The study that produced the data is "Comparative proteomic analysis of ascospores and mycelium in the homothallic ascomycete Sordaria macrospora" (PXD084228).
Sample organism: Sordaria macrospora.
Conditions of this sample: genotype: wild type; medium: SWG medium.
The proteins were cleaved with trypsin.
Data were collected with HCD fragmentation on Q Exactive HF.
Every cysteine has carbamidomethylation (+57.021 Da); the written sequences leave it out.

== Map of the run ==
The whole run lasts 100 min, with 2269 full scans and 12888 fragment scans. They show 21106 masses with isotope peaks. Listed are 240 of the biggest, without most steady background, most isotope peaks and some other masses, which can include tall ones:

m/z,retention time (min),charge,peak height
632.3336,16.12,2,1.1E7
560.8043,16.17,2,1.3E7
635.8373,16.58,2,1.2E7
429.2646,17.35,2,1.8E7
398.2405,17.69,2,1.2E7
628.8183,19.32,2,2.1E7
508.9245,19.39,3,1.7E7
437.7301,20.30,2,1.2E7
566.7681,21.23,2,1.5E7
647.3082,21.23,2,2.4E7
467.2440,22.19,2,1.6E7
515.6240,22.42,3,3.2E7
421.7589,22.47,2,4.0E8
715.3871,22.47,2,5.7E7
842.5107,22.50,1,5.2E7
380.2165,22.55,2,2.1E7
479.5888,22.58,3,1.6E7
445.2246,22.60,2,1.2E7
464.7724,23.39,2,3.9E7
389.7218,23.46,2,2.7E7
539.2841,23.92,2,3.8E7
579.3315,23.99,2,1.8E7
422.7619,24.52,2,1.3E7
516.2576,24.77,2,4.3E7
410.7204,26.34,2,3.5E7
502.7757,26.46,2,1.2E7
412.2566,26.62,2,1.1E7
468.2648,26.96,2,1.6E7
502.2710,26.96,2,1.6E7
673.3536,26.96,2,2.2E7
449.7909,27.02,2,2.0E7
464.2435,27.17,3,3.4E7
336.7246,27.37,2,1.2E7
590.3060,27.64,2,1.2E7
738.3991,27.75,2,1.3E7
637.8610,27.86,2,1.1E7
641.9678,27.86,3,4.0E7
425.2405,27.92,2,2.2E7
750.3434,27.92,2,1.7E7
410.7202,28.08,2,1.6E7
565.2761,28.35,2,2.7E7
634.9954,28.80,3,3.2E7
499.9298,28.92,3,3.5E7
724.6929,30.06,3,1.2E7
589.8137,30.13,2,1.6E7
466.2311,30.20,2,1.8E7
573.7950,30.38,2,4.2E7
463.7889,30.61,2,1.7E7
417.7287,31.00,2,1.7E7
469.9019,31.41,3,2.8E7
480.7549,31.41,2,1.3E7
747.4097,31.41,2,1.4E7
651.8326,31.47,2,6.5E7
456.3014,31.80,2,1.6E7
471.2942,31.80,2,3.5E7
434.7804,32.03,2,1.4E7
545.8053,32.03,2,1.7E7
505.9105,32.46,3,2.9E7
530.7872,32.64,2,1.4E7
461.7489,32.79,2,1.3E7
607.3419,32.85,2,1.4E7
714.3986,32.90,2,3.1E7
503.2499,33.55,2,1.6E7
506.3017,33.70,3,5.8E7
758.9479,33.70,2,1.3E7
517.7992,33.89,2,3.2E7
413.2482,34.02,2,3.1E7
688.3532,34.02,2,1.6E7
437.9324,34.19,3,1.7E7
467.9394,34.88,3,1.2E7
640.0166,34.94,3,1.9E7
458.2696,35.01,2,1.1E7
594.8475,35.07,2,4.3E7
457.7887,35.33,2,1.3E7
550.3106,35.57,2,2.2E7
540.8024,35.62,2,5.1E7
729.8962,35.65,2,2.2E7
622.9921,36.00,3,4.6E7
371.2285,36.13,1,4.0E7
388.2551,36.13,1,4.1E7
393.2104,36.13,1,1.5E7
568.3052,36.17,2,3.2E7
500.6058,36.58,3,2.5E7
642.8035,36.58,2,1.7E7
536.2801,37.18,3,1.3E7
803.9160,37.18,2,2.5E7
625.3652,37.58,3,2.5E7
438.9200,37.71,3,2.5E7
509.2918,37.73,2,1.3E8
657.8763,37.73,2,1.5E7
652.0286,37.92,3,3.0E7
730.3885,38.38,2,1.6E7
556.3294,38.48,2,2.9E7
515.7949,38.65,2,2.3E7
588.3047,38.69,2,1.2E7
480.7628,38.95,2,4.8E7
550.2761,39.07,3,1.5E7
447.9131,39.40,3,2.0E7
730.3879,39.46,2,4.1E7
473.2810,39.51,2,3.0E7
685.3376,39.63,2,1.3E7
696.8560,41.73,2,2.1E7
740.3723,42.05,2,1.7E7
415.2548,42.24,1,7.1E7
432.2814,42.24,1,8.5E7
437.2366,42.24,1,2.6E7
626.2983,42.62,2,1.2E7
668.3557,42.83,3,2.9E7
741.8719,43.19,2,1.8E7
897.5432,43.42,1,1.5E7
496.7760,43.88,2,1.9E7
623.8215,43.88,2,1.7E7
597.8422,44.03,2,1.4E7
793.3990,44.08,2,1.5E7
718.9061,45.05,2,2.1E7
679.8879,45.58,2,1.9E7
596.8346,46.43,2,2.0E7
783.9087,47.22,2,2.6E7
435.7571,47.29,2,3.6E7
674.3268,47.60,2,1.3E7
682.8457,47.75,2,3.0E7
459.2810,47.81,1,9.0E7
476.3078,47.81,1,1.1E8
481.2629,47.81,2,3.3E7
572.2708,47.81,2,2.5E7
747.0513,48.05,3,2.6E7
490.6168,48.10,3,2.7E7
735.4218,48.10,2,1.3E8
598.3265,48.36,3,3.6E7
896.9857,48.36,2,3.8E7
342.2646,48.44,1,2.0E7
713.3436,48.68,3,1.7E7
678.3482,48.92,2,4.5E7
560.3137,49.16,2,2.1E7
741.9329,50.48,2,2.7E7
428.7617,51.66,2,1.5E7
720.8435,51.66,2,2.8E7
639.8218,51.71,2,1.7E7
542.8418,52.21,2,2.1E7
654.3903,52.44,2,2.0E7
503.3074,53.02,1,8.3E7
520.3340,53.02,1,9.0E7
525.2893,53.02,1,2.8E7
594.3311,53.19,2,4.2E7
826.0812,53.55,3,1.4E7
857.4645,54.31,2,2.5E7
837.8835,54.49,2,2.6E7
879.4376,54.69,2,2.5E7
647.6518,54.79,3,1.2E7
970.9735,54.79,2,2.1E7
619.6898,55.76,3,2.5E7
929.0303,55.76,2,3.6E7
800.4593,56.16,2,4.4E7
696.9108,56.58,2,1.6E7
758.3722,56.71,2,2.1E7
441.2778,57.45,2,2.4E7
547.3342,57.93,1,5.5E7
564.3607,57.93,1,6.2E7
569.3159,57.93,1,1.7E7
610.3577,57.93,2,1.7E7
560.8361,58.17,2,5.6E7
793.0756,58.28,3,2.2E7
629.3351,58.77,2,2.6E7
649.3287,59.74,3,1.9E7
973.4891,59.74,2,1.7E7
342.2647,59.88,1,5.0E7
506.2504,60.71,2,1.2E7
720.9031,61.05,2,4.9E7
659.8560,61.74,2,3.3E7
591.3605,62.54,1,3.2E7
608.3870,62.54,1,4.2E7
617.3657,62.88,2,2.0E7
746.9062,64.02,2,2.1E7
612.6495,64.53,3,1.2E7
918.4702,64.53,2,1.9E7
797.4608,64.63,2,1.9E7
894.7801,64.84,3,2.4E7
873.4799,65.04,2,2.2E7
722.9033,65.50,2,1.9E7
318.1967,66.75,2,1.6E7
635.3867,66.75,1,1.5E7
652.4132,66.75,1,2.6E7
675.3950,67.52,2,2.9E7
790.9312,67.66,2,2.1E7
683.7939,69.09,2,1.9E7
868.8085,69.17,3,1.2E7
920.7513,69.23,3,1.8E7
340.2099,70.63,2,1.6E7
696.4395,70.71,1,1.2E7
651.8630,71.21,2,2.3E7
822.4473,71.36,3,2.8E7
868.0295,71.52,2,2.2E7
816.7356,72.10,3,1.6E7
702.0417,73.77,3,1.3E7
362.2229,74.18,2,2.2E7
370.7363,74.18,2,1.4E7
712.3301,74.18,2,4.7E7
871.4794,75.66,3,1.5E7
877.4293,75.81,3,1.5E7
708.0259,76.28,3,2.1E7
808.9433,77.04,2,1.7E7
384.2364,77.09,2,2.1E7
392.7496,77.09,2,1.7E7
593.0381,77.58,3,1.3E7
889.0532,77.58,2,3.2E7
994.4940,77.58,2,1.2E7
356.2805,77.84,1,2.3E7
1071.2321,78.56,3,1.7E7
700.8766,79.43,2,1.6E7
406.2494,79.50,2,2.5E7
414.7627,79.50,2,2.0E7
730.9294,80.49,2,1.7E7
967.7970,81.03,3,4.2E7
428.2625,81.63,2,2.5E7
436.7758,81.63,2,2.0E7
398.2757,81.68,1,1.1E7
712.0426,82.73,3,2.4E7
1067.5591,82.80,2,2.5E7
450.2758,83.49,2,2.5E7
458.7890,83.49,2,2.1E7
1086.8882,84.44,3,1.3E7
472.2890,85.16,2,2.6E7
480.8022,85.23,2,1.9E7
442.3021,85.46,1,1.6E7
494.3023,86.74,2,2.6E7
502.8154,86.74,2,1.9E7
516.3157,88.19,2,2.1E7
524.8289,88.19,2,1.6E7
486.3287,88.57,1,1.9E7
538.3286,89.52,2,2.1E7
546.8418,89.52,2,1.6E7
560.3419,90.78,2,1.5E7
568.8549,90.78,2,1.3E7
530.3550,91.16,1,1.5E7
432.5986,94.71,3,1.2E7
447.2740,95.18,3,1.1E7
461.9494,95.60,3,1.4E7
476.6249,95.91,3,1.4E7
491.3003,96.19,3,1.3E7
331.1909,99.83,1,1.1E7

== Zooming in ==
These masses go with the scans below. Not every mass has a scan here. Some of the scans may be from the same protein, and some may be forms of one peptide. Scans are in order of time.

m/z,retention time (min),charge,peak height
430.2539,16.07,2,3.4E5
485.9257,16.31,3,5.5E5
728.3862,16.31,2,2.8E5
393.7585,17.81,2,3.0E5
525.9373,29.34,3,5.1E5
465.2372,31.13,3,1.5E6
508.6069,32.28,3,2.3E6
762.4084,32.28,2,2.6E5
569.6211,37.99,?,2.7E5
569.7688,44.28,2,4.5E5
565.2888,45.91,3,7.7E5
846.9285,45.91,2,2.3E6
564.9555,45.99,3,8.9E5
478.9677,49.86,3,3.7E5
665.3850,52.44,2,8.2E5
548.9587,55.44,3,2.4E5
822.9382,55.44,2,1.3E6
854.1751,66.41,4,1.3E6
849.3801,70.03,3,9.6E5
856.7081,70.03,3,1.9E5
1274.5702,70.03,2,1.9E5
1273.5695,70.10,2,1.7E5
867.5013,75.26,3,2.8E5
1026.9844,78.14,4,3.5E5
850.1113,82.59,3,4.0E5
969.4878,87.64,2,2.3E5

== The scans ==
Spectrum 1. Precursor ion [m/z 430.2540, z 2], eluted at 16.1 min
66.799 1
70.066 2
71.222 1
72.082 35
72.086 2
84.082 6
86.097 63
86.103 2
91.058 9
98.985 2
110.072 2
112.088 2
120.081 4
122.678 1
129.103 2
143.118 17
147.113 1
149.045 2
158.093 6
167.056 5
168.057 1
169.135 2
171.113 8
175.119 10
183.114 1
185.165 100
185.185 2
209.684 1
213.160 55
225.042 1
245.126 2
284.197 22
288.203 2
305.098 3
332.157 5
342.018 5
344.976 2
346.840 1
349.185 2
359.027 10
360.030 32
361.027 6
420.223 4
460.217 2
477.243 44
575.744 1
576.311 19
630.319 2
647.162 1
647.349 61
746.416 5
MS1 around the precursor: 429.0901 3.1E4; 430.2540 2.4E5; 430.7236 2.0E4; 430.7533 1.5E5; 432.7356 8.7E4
Peptide call: LVAVGASSR
Confidence: firm, 99%
From: Aspartate-semialdehyde dehydrogenase (SMACR_01246, A0A8S8ZET6)
Ions assigned: immonium V 72.082; immonium L/I 86.097; immonium R-17 112.088; VA-28 internal 143.118; y1-17 158.093; VA internal 171.113; y1 175.119; a2 185.165; b2 213.160; y2-17 245.126; b3 284.197; y3-17 332.157; y3 349.185; y4 420.223; y5-17 460.217; y5 477.243; y6 576.311; y7-17 630.319; y7 647.349; y8 746.416

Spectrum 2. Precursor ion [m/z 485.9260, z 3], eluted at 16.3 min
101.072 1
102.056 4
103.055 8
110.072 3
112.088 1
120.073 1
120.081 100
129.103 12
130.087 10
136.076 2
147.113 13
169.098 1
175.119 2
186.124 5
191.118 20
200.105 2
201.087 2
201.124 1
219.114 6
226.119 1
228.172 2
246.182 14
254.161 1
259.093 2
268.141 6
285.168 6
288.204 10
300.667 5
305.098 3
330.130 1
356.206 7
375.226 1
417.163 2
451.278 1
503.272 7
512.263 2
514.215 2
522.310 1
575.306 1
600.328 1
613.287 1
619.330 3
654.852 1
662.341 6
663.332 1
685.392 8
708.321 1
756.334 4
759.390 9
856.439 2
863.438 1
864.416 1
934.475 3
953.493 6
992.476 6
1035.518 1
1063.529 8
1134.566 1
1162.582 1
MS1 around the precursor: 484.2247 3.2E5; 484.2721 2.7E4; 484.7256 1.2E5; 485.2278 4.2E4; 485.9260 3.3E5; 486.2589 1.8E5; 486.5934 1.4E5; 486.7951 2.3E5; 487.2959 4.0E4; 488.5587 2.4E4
Peptide call: FAQRPPPSAEEVK
Confidence: firm, 99%
From: Aspartate-semialdehyde dehydrogenase (SMACR_01246, A0A8S8ZET6)
Ions assigned: immonium Q 101.072; immonium E 102.056; immonium R-17 112.088; immonium F 120.081; y1-18 129.103; y1-17 130.087; y1 147.113; a2 191.118; AQ internal 200.105; AE internal 201.087; b2 219.114; y2-18 228.172; y2 246.182; RP internal 254.161; EE internal 259.093; QR internal 285.168; b5(2+) 300.667; AEE internal 330.130; AQR internal 356.206; y3 375.226; SAEE internal 417.163; b4 503.272; PSAEE internal 514.215; y5 575.306; b5 600.328; PSAEEV internal 613.287; y11(2+) 619.330; y12(2+) 654.852; y6 662.341; y7 759.390; y8 856.439; y9 953.493; b10-18 1063.529

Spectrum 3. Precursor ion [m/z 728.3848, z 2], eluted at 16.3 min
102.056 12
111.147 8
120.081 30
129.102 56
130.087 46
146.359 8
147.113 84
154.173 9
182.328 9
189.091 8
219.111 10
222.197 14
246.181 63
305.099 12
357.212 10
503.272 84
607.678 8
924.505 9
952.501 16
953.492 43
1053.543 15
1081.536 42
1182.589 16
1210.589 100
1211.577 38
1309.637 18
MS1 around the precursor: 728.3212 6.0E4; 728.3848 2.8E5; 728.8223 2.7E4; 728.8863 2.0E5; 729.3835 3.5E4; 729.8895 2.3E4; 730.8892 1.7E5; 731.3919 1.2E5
Same neutral mass as scan 2, in a different charge state and at about the same time. Recurring here: scan 2's b2, b4, y1, y2 and y9.
Peptide call: FAQRPPPSAEEVK
Confidence: firm, 99%
From: Aspartate-semialdehyde dehydrogenase (SMACR_01246, A0A8S8ZET6)
Ions assigned: immonium E 102.056; immonium F 120.081; y1-18 129.102; y1-17 130.087; y1 147.113; b2 219.111; y2 246.181; y3-18 357.212; b4 503.272; a9 924.505; b9 952.501; y9 953.492; a10 1053.543; b10 1081.536; a11 1182.589; b11 1210.589; b12 1309.637

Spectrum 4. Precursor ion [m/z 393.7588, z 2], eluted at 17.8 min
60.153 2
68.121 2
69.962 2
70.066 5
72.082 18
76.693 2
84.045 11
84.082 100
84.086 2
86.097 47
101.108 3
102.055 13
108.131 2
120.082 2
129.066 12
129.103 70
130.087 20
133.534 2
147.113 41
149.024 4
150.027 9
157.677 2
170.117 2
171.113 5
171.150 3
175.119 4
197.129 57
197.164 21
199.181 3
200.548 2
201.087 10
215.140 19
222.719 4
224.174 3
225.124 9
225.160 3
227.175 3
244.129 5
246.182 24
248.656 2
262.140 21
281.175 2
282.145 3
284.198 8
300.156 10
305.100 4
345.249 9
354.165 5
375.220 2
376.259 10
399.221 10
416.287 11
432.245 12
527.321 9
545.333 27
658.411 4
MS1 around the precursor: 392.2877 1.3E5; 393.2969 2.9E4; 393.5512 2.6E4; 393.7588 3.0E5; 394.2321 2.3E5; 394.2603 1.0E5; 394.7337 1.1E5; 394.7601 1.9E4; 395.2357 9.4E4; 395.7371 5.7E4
Peptide call: KILGLDK
Confidence: fair, 80%
Alternative assignments: KILGIDK, speculative, 15%
From: Aspartate-semialdehyde dehydrogenase (SMACR_01246, A0A8S8ZET6)
Ions assigned, assuming the first: immonium K-17 84.082; immonium L/I 86.097; a1 101.108; y1-18 129.103; y1-17 130.087; y1 147.113; b2-18 224.174; b2-17 225.160; y2-18 244.129; y2 262.140; ILG internal 284.198; y3 375.220; LGLD internal 399.221; y4 432.245; y5-18 527.321; y5 545.333; y6 658.411

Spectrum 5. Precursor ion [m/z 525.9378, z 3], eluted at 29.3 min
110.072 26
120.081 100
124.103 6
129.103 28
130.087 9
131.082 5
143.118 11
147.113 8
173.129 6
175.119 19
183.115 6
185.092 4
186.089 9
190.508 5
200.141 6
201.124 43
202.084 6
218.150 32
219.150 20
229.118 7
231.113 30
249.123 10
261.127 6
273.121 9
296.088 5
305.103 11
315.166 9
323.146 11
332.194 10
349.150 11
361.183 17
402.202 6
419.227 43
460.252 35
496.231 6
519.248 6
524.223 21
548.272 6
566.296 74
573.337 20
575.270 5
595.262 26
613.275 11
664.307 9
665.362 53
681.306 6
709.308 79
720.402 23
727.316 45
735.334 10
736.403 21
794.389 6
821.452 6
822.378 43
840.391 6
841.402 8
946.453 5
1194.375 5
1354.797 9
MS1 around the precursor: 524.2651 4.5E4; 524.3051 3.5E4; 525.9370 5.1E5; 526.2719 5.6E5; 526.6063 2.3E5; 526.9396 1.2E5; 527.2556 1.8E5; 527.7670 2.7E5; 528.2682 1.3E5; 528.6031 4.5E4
Peptide call: EFQHANIAVFSNAK
Confidence: firm, 99%
From: Aspartate-semialdehyde dehydrogenase (SMACR_01246, A0A8S8ZET6)
Ions assigned: immonium H 110.072; immonium F 120.081; y1-18 129.103; y1-17 130.087; y1 147.113; AN internal 186.089; y2-18 200.141; y2-17 201.124; SN internal 202.084; y2 218.150; a2 249.123; SNA internal 273.121; y3-17 315.166; HAN internal 323.146; y3 332.194; FSN internal 349.150; y4-17 402.202; y4 419.227; b4-18 524.223; y5 566.296; b5-18 595.262; b5 613.275; y6 665.362; b6-18 709.308; b6 727.316; y7 736.403; b7-18 822.378; b7 840.391

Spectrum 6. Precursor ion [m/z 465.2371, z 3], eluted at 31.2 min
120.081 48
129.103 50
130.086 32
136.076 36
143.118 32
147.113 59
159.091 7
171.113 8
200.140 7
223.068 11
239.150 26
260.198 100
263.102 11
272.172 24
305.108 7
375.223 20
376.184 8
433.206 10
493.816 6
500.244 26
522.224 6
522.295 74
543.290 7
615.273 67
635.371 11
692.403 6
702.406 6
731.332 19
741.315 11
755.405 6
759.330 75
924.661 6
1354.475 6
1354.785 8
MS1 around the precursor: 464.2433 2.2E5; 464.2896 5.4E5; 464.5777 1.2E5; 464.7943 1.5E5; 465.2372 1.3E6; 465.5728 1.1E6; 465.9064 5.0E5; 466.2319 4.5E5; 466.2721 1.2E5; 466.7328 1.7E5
Peptide call: VREDDSGIFDIK
Confidence: firm, 99%
From: Aspartate-semialdehyde dehydrogenase (SMACR_01246, A0A8S8ZET6)
Ions assigned: immonium F 120.081; y1-18 129.103; y1-17 130.086; GI-28 internal 143.118; y1 147.113; GI internal 171.113; b2-17 239.150; y2 260.198; FD internal 263.102; y3 375.223; GIFD internal 433.206; b4 500.244; y4 522.295; b5 615.273; y5 635.371; y6 692.403; a7 731.332; b7-18 741.315; b7 759.330

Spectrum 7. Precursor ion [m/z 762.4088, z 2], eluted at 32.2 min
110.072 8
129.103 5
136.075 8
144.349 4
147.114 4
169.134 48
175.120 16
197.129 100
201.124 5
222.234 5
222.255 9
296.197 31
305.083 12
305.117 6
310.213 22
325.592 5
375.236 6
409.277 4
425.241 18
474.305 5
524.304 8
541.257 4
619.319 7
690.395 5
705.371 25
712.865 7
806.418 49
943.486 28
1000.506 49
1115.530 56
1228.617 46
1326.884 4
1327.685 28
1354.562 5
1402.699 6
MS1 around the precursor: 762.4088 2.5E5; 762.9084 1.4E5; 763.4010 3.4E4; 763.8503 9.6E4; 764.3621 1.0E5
Peptide call: VPVLDGHTACVSLR
Confidence: firm, 99%
From: Aspartate-semialdehyde dehydrogenase (SMACR_01246, A0A8S8ZET6)
Ions assigned: immonium H 110.072; a2 169.134; y1 175.120; b2 197.129; SL internal 201.124; b3 296.197; PVL internal 310.213; y3 375.236; b4 409.277; PVLD internal 425.241; y4 474.305; b5 524.304; PVLDGH internal 619.319; y6 705.371; y13(2+) 712.865; y7 806.418; y8 943.486; y9 1000.506; y10 1115.530; y11 1228.617; y12 1327.685

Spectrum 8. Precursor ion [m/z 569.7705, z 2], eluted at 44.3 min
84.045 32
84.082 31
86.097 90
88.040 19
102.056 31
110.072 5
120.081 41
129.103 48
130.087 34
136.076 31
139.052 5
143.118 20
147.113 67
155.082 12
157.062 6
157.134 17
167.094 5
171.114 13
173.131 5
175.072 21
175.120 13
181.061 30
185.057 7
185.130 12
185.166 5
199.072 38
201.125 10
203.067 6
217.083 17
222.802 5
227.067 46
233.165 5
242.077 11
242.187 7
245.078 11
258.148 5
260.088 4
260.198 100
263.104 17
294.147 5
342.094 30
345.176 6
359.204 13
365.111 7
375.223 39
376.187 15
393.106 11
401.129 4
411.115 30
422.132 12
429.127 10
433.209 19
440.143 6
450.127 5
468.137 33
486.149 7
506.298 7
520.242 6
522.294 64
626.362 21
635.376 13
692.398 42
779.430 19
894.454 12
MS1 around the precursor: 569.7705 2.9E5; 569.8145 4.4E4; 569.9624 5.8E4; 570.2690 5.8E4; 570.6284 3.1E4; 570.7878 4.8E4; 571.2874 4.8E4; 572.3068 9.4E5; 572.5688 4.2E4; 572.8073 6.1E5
Compared with scan 6, the neutral mass is about 255.16 Da lighter. Shared peaks include scan 6's y1, y2, y3, y4, y5 and y6. Moved by the same mass: that scan's b4 to 245.078 (b2 here).
Peptide call: EDDSGIFDIK
Confidence: firm, 99%
From: Aspartate-semialdehyde dehydrogenase (SMACR_01246, A0A8S8ZET6)
Ions assigned: immonium E-18 84.045; immonium K-17 84.082; immonium L/I 86.097; immonium D 88.040; a1 102.056; immonium F 120.081; y1-18 129.103; y1-17 130.087; GI-28 internal 143.118; y1 147.113; GI internal 171.114; DS-28 internal 175.072; DS-18 internal 185.057; DS internal 203.067; a2 217.083; b2-18 227.067; DSG-18 internal 242.077; y2-18 242.187; b2 245.078; DSG internal 260.088; y2 260.198; FD internal 263.104; b3-18 342.094; y3 375.223; IFD internal 376.187; b4-18 429.127; GIFD internal 433.209; b5-18 486.149; y4 522.294; y5 635.376; y6 692.398; y7 779.430; y8 894.454

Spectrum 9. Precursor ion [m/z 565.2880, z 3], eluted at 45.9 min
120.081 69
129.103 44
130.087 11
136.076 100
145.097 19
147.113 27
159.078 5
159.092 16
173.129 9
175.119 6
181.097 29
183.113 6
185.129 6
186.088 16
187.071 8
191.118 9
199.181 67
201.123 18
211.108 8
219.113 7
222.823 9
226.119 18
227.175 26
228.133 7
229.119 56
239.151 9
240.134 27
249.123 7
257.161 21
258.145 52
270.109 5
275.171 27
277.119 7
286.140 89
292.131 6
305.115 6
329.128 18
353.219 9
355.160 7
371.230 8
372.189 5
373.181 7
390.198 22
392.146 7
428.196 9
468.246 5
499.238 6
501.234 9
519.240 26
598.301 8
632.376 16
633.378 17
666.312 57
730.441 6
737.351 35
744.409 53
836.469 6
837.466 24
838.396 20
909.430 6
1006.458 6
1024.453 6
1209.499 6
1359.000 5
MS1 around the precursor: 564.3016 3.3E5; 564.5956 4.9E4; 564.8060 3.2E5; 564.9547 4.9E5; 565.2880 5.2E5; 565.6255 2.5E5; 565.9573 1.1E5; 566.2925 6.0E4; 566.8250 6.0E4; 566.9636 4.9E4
Peptide call: ILGSLNADATAFEDQK as its M+1 isotope
Confidence: good, 95%
From: Aspartate-semialdehyde dehydrogenase (SMACR_01246, A0A8S8ZET6)
Ions assigned: immonium F 120.081; y1-18 129.103; y1-17 130.087; y1 147.113; a2 199.181; b2 227.175; y2-18 257.161; y2-17 258.145; y2 275.171; b4-18 353.219; b4 371.230; y3-18 372.189; y3 390.198; FED internal 392.146; y4-18 501.234; y4 519.240; y5 666.312; y6 737.351; y7 838.396; y8 909.430; y9-18 1006.458; y9 1024.453

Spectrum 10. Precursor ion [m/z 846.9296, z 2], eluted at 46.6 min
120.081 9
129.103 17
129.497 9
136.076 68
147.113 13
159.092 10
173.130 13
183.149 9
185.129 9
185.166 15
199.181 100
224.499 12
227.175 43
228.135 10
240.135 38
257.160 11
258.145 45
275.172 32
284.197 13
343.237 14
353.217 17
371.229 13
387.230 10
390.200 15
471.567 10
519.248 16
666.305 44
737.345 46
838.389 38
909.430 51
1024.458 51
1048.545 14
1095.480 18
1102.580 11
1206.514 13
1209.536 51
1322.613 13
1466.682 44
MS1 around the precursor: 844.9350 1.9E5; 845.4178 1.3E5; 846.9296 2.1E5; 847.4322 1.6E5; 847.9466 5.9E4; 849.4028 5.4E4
Peptide call: ILGSLNADATAFEDQK
Confidence: firm, 99%
From: Aspartate-semialdehyde dehydrogenase (SMACR_01246, A0A8S8ZET6)
Ions assigned: immonium F 120.081; y1-18 129.103; y1 147.113; a2 199.181; b2 227.175; LN internal 228.135; y2-18 257.160; y2-17 258.145; y2 275.172; b3 284.197; b4-18 353.217; b4 371.229; y3 390.200; y4 519.248; y5 666.305; y6 737.345; y7 838.389; y8 909.430; y9 1024.458; y10 1095.480; y11 1209.536; y12 1322.613; y14 1466.682

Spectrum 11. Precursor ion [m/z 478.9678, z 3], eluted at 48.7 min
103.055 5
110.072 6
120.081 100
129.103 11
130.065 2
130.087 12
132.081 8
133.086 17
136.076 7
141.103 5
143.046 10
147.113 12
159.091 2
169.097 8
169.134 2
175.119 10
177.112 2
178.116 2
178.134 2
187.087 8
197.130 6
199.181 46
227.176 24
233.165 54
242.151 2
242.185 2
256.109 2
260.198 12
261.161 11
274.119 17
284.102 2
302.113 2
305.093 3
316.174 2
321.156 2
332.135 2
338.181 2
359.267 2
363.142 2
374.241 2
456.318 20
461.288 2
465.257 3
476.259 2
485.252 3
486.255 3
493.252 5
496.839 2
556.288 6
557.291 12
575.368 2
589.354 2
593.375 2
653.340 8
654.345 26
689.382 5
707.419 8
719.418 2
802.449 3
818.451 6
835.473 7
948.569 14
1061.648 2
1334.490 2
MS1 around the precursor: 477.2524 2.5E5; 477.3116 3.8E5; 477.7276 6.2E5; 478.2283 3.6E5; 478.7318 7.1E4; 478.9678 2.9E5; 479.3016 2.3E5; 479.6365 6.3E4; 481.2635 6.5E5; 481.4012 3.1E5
Peptide call: FILLLQNHPVLK
Confidence: firm, 99%
From: Aspartate-semialdehyde dehydrogenase (SMACR_01246, A0A8S8ZET6)
Ions assigned: immonium H 110.072; immonium F 120.081; y1-18 129.103; y1-17 130.087; y1 147.113; PV-28 internal 169.134; PV internal 197.130; IL-28 internal 199.181; IL internal 227.176; a2 233.165; LQ internal 242.151; y2-18 242.185; y2 260.198; b2 261.161; y3 359.267; b3 374.241; y4 456.318; LQNH internal 493.252; y5 593.375; y6 707.419; y7-17 818.451; y7 835.473; y8 948.569; y9 1061.648

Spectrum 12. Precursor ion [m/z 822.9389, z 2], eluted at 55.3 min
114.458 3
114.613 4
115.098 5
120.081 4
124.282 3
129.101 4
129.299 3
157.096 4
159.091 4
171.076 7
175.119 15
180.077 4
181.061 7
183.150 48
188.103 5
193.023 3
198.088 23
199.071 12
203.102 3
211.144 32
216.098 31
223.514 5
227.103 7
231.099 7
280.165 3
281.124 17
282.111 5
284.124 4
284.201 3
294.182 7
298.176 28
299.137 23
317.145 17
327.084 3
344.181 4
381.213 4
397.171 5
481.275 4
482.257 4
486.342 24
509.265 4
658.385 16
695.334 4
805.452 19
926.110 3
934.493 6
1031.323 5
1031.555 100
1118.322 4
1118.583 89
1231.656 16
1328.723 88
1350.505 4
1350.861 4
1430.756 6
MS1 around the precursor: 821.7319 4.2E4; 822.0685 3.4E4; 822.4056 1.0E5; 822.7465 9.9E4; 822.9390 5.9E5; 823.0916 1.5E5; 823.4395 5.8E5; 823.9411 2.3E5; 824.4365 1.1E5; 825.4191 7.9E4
Peptide call: QSTPISPEFGDLVVR
Confidence: firm, 99%
From: Aspartate-semialdehyde dehydrogenase (SMACR_01246, A0A8S8ZET6)
Ions assigned: immonium F 120.081; y1 175.119; PI-28 internal 183.150; a2 188.103; b2-18 198.088; b2-17 199.071; PI internal 211.144; b2 216.098; PE internal 227.103; PIS-18 internal 280.165; PIS internal 298.176; b3-18 299.137; b3 317.145; b4-17 397.171; y4 486.342; b5-18 509.265; y6 658.385; y7 805.452; y8 934.493; y9 1031.555; y10 1118.583; y11 1231.656; y12 1328.723

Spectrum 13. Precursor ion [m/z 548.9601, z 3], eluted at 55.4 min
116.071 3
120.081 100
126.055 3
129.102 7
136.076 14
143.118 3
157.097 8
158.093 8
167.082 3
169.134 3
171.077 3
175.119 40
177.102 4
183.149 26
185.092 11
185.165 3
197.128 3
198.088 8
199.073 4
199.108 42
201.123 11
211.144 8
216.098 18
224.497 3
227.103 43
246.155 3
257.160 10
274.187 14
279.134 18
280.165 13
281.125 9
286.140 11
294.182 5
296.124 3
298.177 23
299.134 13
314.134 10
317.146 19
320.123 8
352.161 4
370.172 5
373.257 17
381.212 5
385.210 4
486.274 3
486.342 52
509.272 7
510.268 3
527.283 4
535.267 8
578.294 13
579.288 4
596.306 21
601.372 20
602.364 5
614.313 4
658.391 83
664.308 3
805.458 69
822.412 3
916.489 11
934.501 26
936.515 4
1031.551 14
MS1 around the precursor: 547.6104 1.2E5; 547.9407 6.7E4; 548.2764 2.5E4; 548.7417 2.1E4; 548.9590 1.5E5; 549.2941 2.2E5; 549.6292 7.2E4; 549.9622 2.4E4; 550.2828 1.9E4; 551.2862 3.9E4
Same neutral mass as scan 12, at another charge and at about the same time. The peaks in common include scan 12's b2, b3, y1, y4, y6, y7, y8 and y9.
Peptide call: QSTPISPEFGDLVVR
Confidence: firm, 99%
From: Aspartate-semialdehyde dehydrogenase (SMACR_01246, A0A8S8ZET6)
Ions assigned: immonium F 120.081; SP-28 internal 157.097; y1-17 158.093; SP-18 internal 167.082; y1 175.119; PI-28 internal 183.149; SP internal 185.092; b2-18 198.088; b2-17 199.073; TP internal 199.108; IS internal 201.123; PI internal 211.144; b2 216.098; PE internal 227.103; y2-17 257.160; y2 274.187; PIS-18 internal 280.165; STP internal 286.140; SPE-18 internal 296.124; PIS internal 298.177; b3-18 299.134; SPE internal 314.134; b3 317.146; FGD internal 320.123; y3 373.257; GDLV internal 385.210; y4 486.342; b5-18 509.272; b5 527.283; b6-18 596.306; y5 601.372; b6 614.313; y6 658.391; y7 805.458; y8-18 916.489; y8 934.501; y9 1031.551

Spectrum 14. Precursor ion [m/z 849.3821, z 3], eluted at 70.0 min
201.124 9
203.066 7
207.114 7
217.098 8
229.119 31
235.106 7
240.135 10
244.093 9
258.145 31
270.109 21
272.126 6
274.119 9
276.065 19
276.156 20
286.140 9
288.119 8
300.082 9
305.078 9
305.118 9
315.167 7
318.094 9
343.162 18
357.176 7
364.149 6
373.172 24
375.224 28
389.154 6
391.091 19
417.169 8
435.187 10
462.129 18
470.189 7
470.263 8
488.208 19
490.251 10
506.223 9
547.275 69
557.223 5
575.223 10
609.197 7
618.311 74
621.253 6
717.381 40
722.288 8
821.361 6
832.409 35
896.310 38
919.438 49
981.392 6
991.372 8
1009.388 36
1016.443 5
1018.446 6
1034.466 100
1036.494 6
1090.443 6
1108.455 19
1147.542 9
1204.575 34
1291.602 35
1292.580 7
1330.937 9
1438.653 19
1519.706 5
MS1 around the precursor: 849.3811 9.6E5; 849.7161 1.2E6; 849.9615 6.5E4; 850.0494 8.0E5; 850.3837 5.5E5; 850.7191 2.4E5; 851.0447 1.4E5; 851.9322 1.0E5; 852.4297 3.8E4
Peptide call: ASEFADCDIVFSGLDSDVAGDVEK
Confidence: firm, 99%
From: Aspartate-semialdehyde dehydrogenase (SMACR_01246, A0A8S8ZET6)
Ions assigned: DI-28 internal 201.124; DS internal 203.066; FS-28 internal 207.114; FS-18 internal 217.098; DI internal 229.119; FS internal 235.106; AGD internal 244.093; y2-18 258.145; b3-18 270.109; GDV internal 272.126; DC internal 276.065; y2 276.156; GLD internal 286.140; b3 288.119; DSD-18 internal 300.082; DSD internal 318.094; DVAG internal 343.162; SEF internal 364.149; SGLD internal 373.172; y3 375.224; DCD internal 391.091; b4 435.187; ADCD internal 462.129; b5-18 488.208; y4 490.251; b5 506.223; y5 547.275; y6 618.311; b6 621.253; y7 717.381; y8 832.409; b8 896.310; y9 919.438; b9-18 991.372; b9 1009.388; y10-18 1016.443; y10 1034.466; b10-18 1090.443; b10 1108.455; y11 1147.542; y12 1204.575; y13 1291.602; y14 1438.653; y15-18 1519.706

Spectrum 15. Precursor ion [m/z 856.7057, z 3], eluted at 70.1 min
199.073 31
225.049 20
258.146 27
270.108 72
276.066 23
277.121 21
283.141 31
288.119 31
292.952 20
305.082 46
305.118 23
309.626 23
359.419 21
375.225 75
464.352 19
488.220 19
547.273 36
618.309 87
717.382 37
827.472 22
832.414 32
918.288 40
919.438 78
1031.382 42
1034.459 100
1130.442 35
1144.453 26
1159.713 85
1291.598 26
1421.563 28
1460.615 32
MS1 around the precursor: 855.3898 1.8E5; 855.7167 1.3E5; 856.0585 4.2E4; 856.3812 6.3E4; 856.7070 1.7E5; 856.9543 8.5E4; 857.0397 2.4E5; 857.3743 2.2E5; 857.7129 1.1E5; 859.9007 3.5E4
Against scan 14, this peptide measures about 21.97 Da heavier. Shared peaks include that scan's y3, y5, y6, y7, y8, y9, y10 and y13. Shifted by that mass: scan 14's b8 to 918.288, b10 to 1130.442.
Peptide call: ASEFADCDIVFSGLDSDVAGDVEK and a sodium ion in place of a proton (+21.982 Da), position not fixed by the fragments
Confidence: good, 90%
From: Aspartate-semialdehyde dehydrogenase (SMACR_01246, A0A8S8ZET6)
Ions assigned: y2-18 258.146; b3-18 270.108; CD internal 276.066; b3 288.119; y3 375.225; b5-18 488.220; y5 547.273; y6 618.309; y7 717.382; y8 832.414; b8 918.288; y9 919.438; b9 1031.382; y10 1034.459; b10 1130.442; y13 1291.598; b13 1421.563

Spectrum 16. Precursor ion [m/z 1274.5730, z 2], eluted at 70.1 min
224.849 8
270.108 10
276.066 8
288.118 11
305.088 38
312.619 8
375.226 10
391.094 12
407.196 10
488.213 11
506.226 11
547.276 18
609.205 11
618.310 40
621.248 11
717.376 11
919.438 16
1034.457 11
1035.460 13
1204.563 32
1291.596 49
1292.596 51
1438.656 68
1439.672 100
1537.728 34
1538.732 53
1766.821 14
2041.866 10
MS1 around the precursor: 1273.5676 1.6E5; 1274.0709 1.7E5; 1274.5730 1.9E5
Peptide call: ASEFADCDIVFSGLDSDVAGDVEK as its M+2 isotope
Confidence: firm, 99%
From: Aspartate-semialdehyde dehydrogenase (SMACR_01246, A0A8S8ZET6)
Ions assigned: b3-18 270.108; DC internal 276.066; b3 288.118; y3 375.226; b5-18 488.213; b5 506.226; y5 547.276; y6 618.310; b6 621.248; y7 717.376; y9 919.438; y10 1034.457; y10+i 1035.460; y12 1204.563; y13 1291.596; y13+i 1292.596; y14 1438.656; y15 1537.728; y15+i 1538.732

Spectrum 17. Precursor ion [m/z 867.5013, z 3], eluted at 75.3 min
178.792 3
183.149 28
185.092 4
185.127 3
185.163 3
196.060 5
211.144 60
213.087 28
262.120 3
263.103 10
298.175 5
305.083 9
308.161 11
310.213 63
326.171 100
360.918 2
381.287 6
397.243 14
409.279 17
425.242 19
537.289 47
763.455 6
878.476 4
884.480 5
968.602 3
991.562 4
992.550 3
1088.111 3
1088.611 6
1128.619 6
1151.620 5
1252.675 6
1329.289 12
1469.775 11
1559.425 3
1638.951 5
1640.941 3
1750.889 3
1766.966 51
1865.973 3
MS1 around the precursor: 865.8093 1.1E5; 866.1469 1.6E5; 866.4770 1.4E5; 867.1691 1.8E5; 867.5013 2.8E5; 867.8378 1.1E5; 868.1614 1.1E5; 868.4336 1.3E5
Peptide call: DPLVPLVVPTVNLNHLDLIPHQR as its M+1 isotope
Confidence: good, 85%
From: Aspartate-semialdehyde dehydrogenase (SMACR_01246, A0A8S8ZET6)
Ions assigned: PL-28 internal 183.149; a2 185.092; PL internal 211.144; b2 213.087; a3 298.175; b3-18 308.161; PLV internal 310.213; b3 326.171; a4 397.243; VPLV internal 409.279; b4 425.242; y4 537.289; y6 763.455; y7 878.476; y8 991.562; y19(2+) 1088.111; y19(2+)+i 1088.611; y9 1128.619; y12 1469.775; y15 1766.966

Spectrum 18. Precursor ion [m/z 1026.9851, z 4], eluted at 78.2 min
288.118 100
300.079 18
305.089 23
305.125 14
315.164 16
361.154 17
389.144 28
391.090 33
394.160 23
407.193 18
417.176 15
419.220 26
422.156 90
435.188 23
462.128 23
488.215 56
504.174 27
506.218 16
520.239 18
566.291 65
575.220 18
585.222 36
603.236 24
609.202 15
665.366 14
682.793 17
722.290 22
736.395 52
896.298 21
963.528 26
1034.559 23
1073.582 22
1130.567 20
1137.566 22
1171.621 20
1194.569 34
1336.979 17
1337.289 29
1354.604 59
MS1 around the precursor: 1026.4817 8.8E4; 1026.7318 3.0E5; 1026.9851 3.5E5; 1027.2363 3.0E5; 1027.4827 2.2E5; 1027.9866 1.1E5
Peptide call: ASEFADCDIVFSGLDSDVAGDVEKEFQHANIAVFSNAK as its M+2 isotope
Confidence: good, 90%
From: Aspartate-semialdehyde dehydrogenase (SMACR_01246, A0A8S8ZET6)
Ions assigned: b3 288.118; y3-17 315.164; DCD internal 391.090; a4 407.193; b4-18 417.176; y4 419.220; b4 435.188; ADCD internal 462.128; b5-18 488.215; DCDI internal 504.174; b5 506.218; y5 566.291; b6-18 603.236; y6 665.366; y7 736.395; b8 896.298; y9 963.528; y10 1034.559; y21(2+) 1137.566; y11 1171.621

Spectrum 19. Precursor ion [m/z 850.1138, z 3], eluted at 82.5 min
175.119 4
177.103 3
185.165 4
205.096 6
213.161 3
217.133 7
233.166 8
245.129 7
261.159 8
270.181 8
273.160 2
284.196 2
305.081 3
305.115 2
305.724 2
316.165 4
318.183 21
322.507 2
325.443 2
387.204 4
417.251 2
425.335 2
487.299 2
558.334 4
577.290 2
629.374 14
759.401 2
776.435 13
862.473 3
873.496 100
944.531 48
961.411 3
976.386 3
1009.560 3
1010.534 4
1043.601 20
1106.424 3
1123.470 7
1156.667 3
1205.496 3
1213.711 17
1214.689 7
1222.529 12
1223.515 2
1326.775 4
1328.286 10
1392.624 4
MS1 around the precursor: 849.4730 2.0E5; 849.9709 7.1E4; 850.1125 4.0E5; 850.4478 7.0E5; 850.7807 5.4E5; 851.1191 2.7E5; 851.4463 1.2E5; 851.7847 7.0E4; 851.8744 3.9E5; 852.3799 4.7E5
Peptide call: GFLVCNSNCAVIGLVAPFAALQAR
Confidence: firm, 99%
From: Aspartate-semialdehyde dehydrogenase (SMACR_01246, A0A8S8ZET6)
Ions assigned: y1 175.119; a2 177.103; LV-28 internal 185.165; b2 205.096; LV internal 213.161; PF-28 internal 217.133; FL-28 internal 233.166; PF internal 245.129; FL internal 261.159; VIG internal 270.181; AVI internal 284.196; APF internal 316.165; b3 318.183; APFA internal 387.204; b4 417.251; y4 487.299; y5 558.334; b5 577.290; y6 629.374; y7-17 759.401; y7 776.435; y8 873.496; y9 944.531; y10 1043.601; b10-17 1106.424; b10 1123.470; y11 1156.667; b11-17 1205.496; y12 1213.711; b11 1222.529; y13 1326.775; b13 1392.624

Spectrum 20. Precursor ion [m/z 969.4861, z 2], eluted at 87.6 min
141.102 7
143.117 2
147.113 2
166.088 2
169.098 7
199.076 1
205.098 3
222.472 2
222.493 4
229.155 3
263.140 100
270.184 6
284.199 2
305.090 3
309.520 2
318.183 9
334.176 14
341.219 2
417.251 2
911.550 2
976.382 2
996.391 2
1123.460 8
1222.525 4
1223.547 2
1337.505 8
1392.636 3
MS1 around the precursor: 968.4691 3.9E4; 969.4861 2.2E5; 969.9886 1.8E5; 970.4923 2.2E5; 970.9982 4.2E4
Relative to scan 19, the neutral mass is about 610.36 Da lighter. Recurring here: that scan's b2, b3, b4, b10, b11 and b13. Moved by the same mass: scan 19's y8 to 263.140 (y2 here), y9 to 334.176 (y3 here).
Peptide call: GFLVCNSNCAVIGLVAPF
Confidence: firm, 99%
From: Aspartate-semialdehyde dehydrogenase (SMACR_01246, A0A8S8ZET6)
Ions assigned: AP-28 internal 141.102; y1 166.088; AP internal 169.098; b2 205.098; y2 263.140; VIG internal 270.184; AVI internal 284.199; b3 318.183; y3 334.176; AVIG internal 341.219; b4 417.251; b10 1123.460; b11 1222.525; b13 1392.636

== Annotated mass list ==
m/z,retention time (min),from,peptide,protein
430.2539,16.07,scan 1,LVAVGASSR,Aspartate-semialdehyde dehydrogenase (A0A8S8ZET6)
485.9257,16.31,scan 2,FAQRPPPSAEEVK,Aspartate-semialdehyde dehydrogenase (A0A8S8ZET6)
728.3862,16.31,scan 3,FAQRPPPSAEEVK,Aspartate-semialdehyde dehydrogenase (A0A8S8ZET6)
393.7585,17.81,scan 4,KILGLDK (I or L uncertain),Aspartate-semialdehyde dehydrogenase (A0A8S8ZET6)
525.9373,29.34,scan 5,EFQHANIAVFSNAK,Aspartate-semialdehyde dehydrogenase (A0A8S8ZET6)
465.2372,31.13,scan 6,VREDDSGIFDIK,Aspartate-semialdehyde dehydrogenase (A0A8S8ZET6)
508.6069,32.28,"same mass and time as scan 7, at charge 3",VPVLDGHTACVSLR,Aspartate-semialdehyde dehydrogenase (A0A8S8ZET6)
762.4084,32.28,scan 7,VPVLDGHTACVSLR,Aspartate-semialdehyde dehydrogenase (A0A8S8ZET6)
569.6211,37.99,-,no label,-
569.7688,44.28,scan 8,EDDSGIFDIK,Aspartate-semialdehyde dehydrogenase (A0A8S8ZET6)
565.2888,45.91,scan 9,ILGSLNADATAFEDQK as its M+1 isotope,Aspartate-semialdehyde dehydrogenase (A0A8S8ZET6)
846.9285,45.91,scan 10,ILGSLNADATAFEDQK,Aspartate-semialdehyde dehydrogenase (A0A8S8ZET6)
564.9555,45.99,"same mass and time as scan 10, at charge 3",ILGSLNADATAFEDQK,Aspartate-semialdehyde dehydrogenase (A0A8S8ZET6)
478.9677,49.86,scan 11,FILLLQNHPVLK,Aspartate-semialdehyde dehydrogenase (A0A8S8ZET6)
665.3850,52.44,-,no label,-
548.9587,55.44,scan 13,QSTPISPEFGDLVVR,Aspartate-semialdehyde dehydrogenase (A0A8S8ZET6)
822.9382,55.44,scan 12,QSTPISPEFGDLVVR,Aspartate-semialdehyde dehydrogenase (A0A8S8ZET6)
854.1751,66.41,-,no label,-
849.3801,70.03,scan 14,ASEFADCDIVFSGLDSDVAGDVEK,Aspartate-semialdehyde dehydrogenase (A0A8S8ZET6)
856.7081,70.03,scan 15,"ASEFADCDIVFSGLDSDVAGDVEK plus a sodium ion in place of a proton (+21.982 Da), site not determined",Aspartate-semialdehyde dehydrogenase (A0A8S8ZET6)
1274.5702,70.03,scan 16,ASEFADCDIVFSGLDSDVAGDVEK as its M+2 isotope,Aspartate-semialdehyde dehydrogenase (A0A8S8ZET6)
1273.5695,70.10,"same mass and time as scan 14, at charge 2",ASEFADCDIVFSGLDSDVAGDVEK,Aspartate-semialdehyde dehydrogenase (A0A8S8ZET6)
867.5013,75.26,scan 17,DPLVPLVVPTVNLNHLDLIPHQR as its M+1 isotope,Aspartate-semialdehyde dehydrogenase (A0A8S8ZET6)
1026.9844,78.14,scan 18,ASEFADCDIVFSGLDSDVAGDVEKEFQHANIAVFSNAK as its M+2 isotope,Aspartate-semialdehyde dehydrogenase (A0A8S8ZET6)
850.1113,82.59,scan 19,GFLVCNSNCAVIGLVAPFAALQAR,Aspartate-semialdehyde dehydrogenase (A0A8S8ZET6)
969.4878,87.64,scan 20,GFLVCNSNCAVIGLVAPF,Aspartate-semialdehyde dehydrogenase (A0A8S8ZET6)

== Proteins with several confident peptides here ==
- Scans 1, 2, 3, 4, 5, 6, 7, 8, 9, 10, 11, 12, 13, 14, 15, 16, 17, 18, 19 and 20: 15 peptides of Aspartate-semialdehyde dehydrogenase (SMACR_01246, A0A8S8ZET6). These scans cover residues 22-42, 56-70, 74-111, 116-169, 219-234, 245-271 and 322-333 of its 362 residues.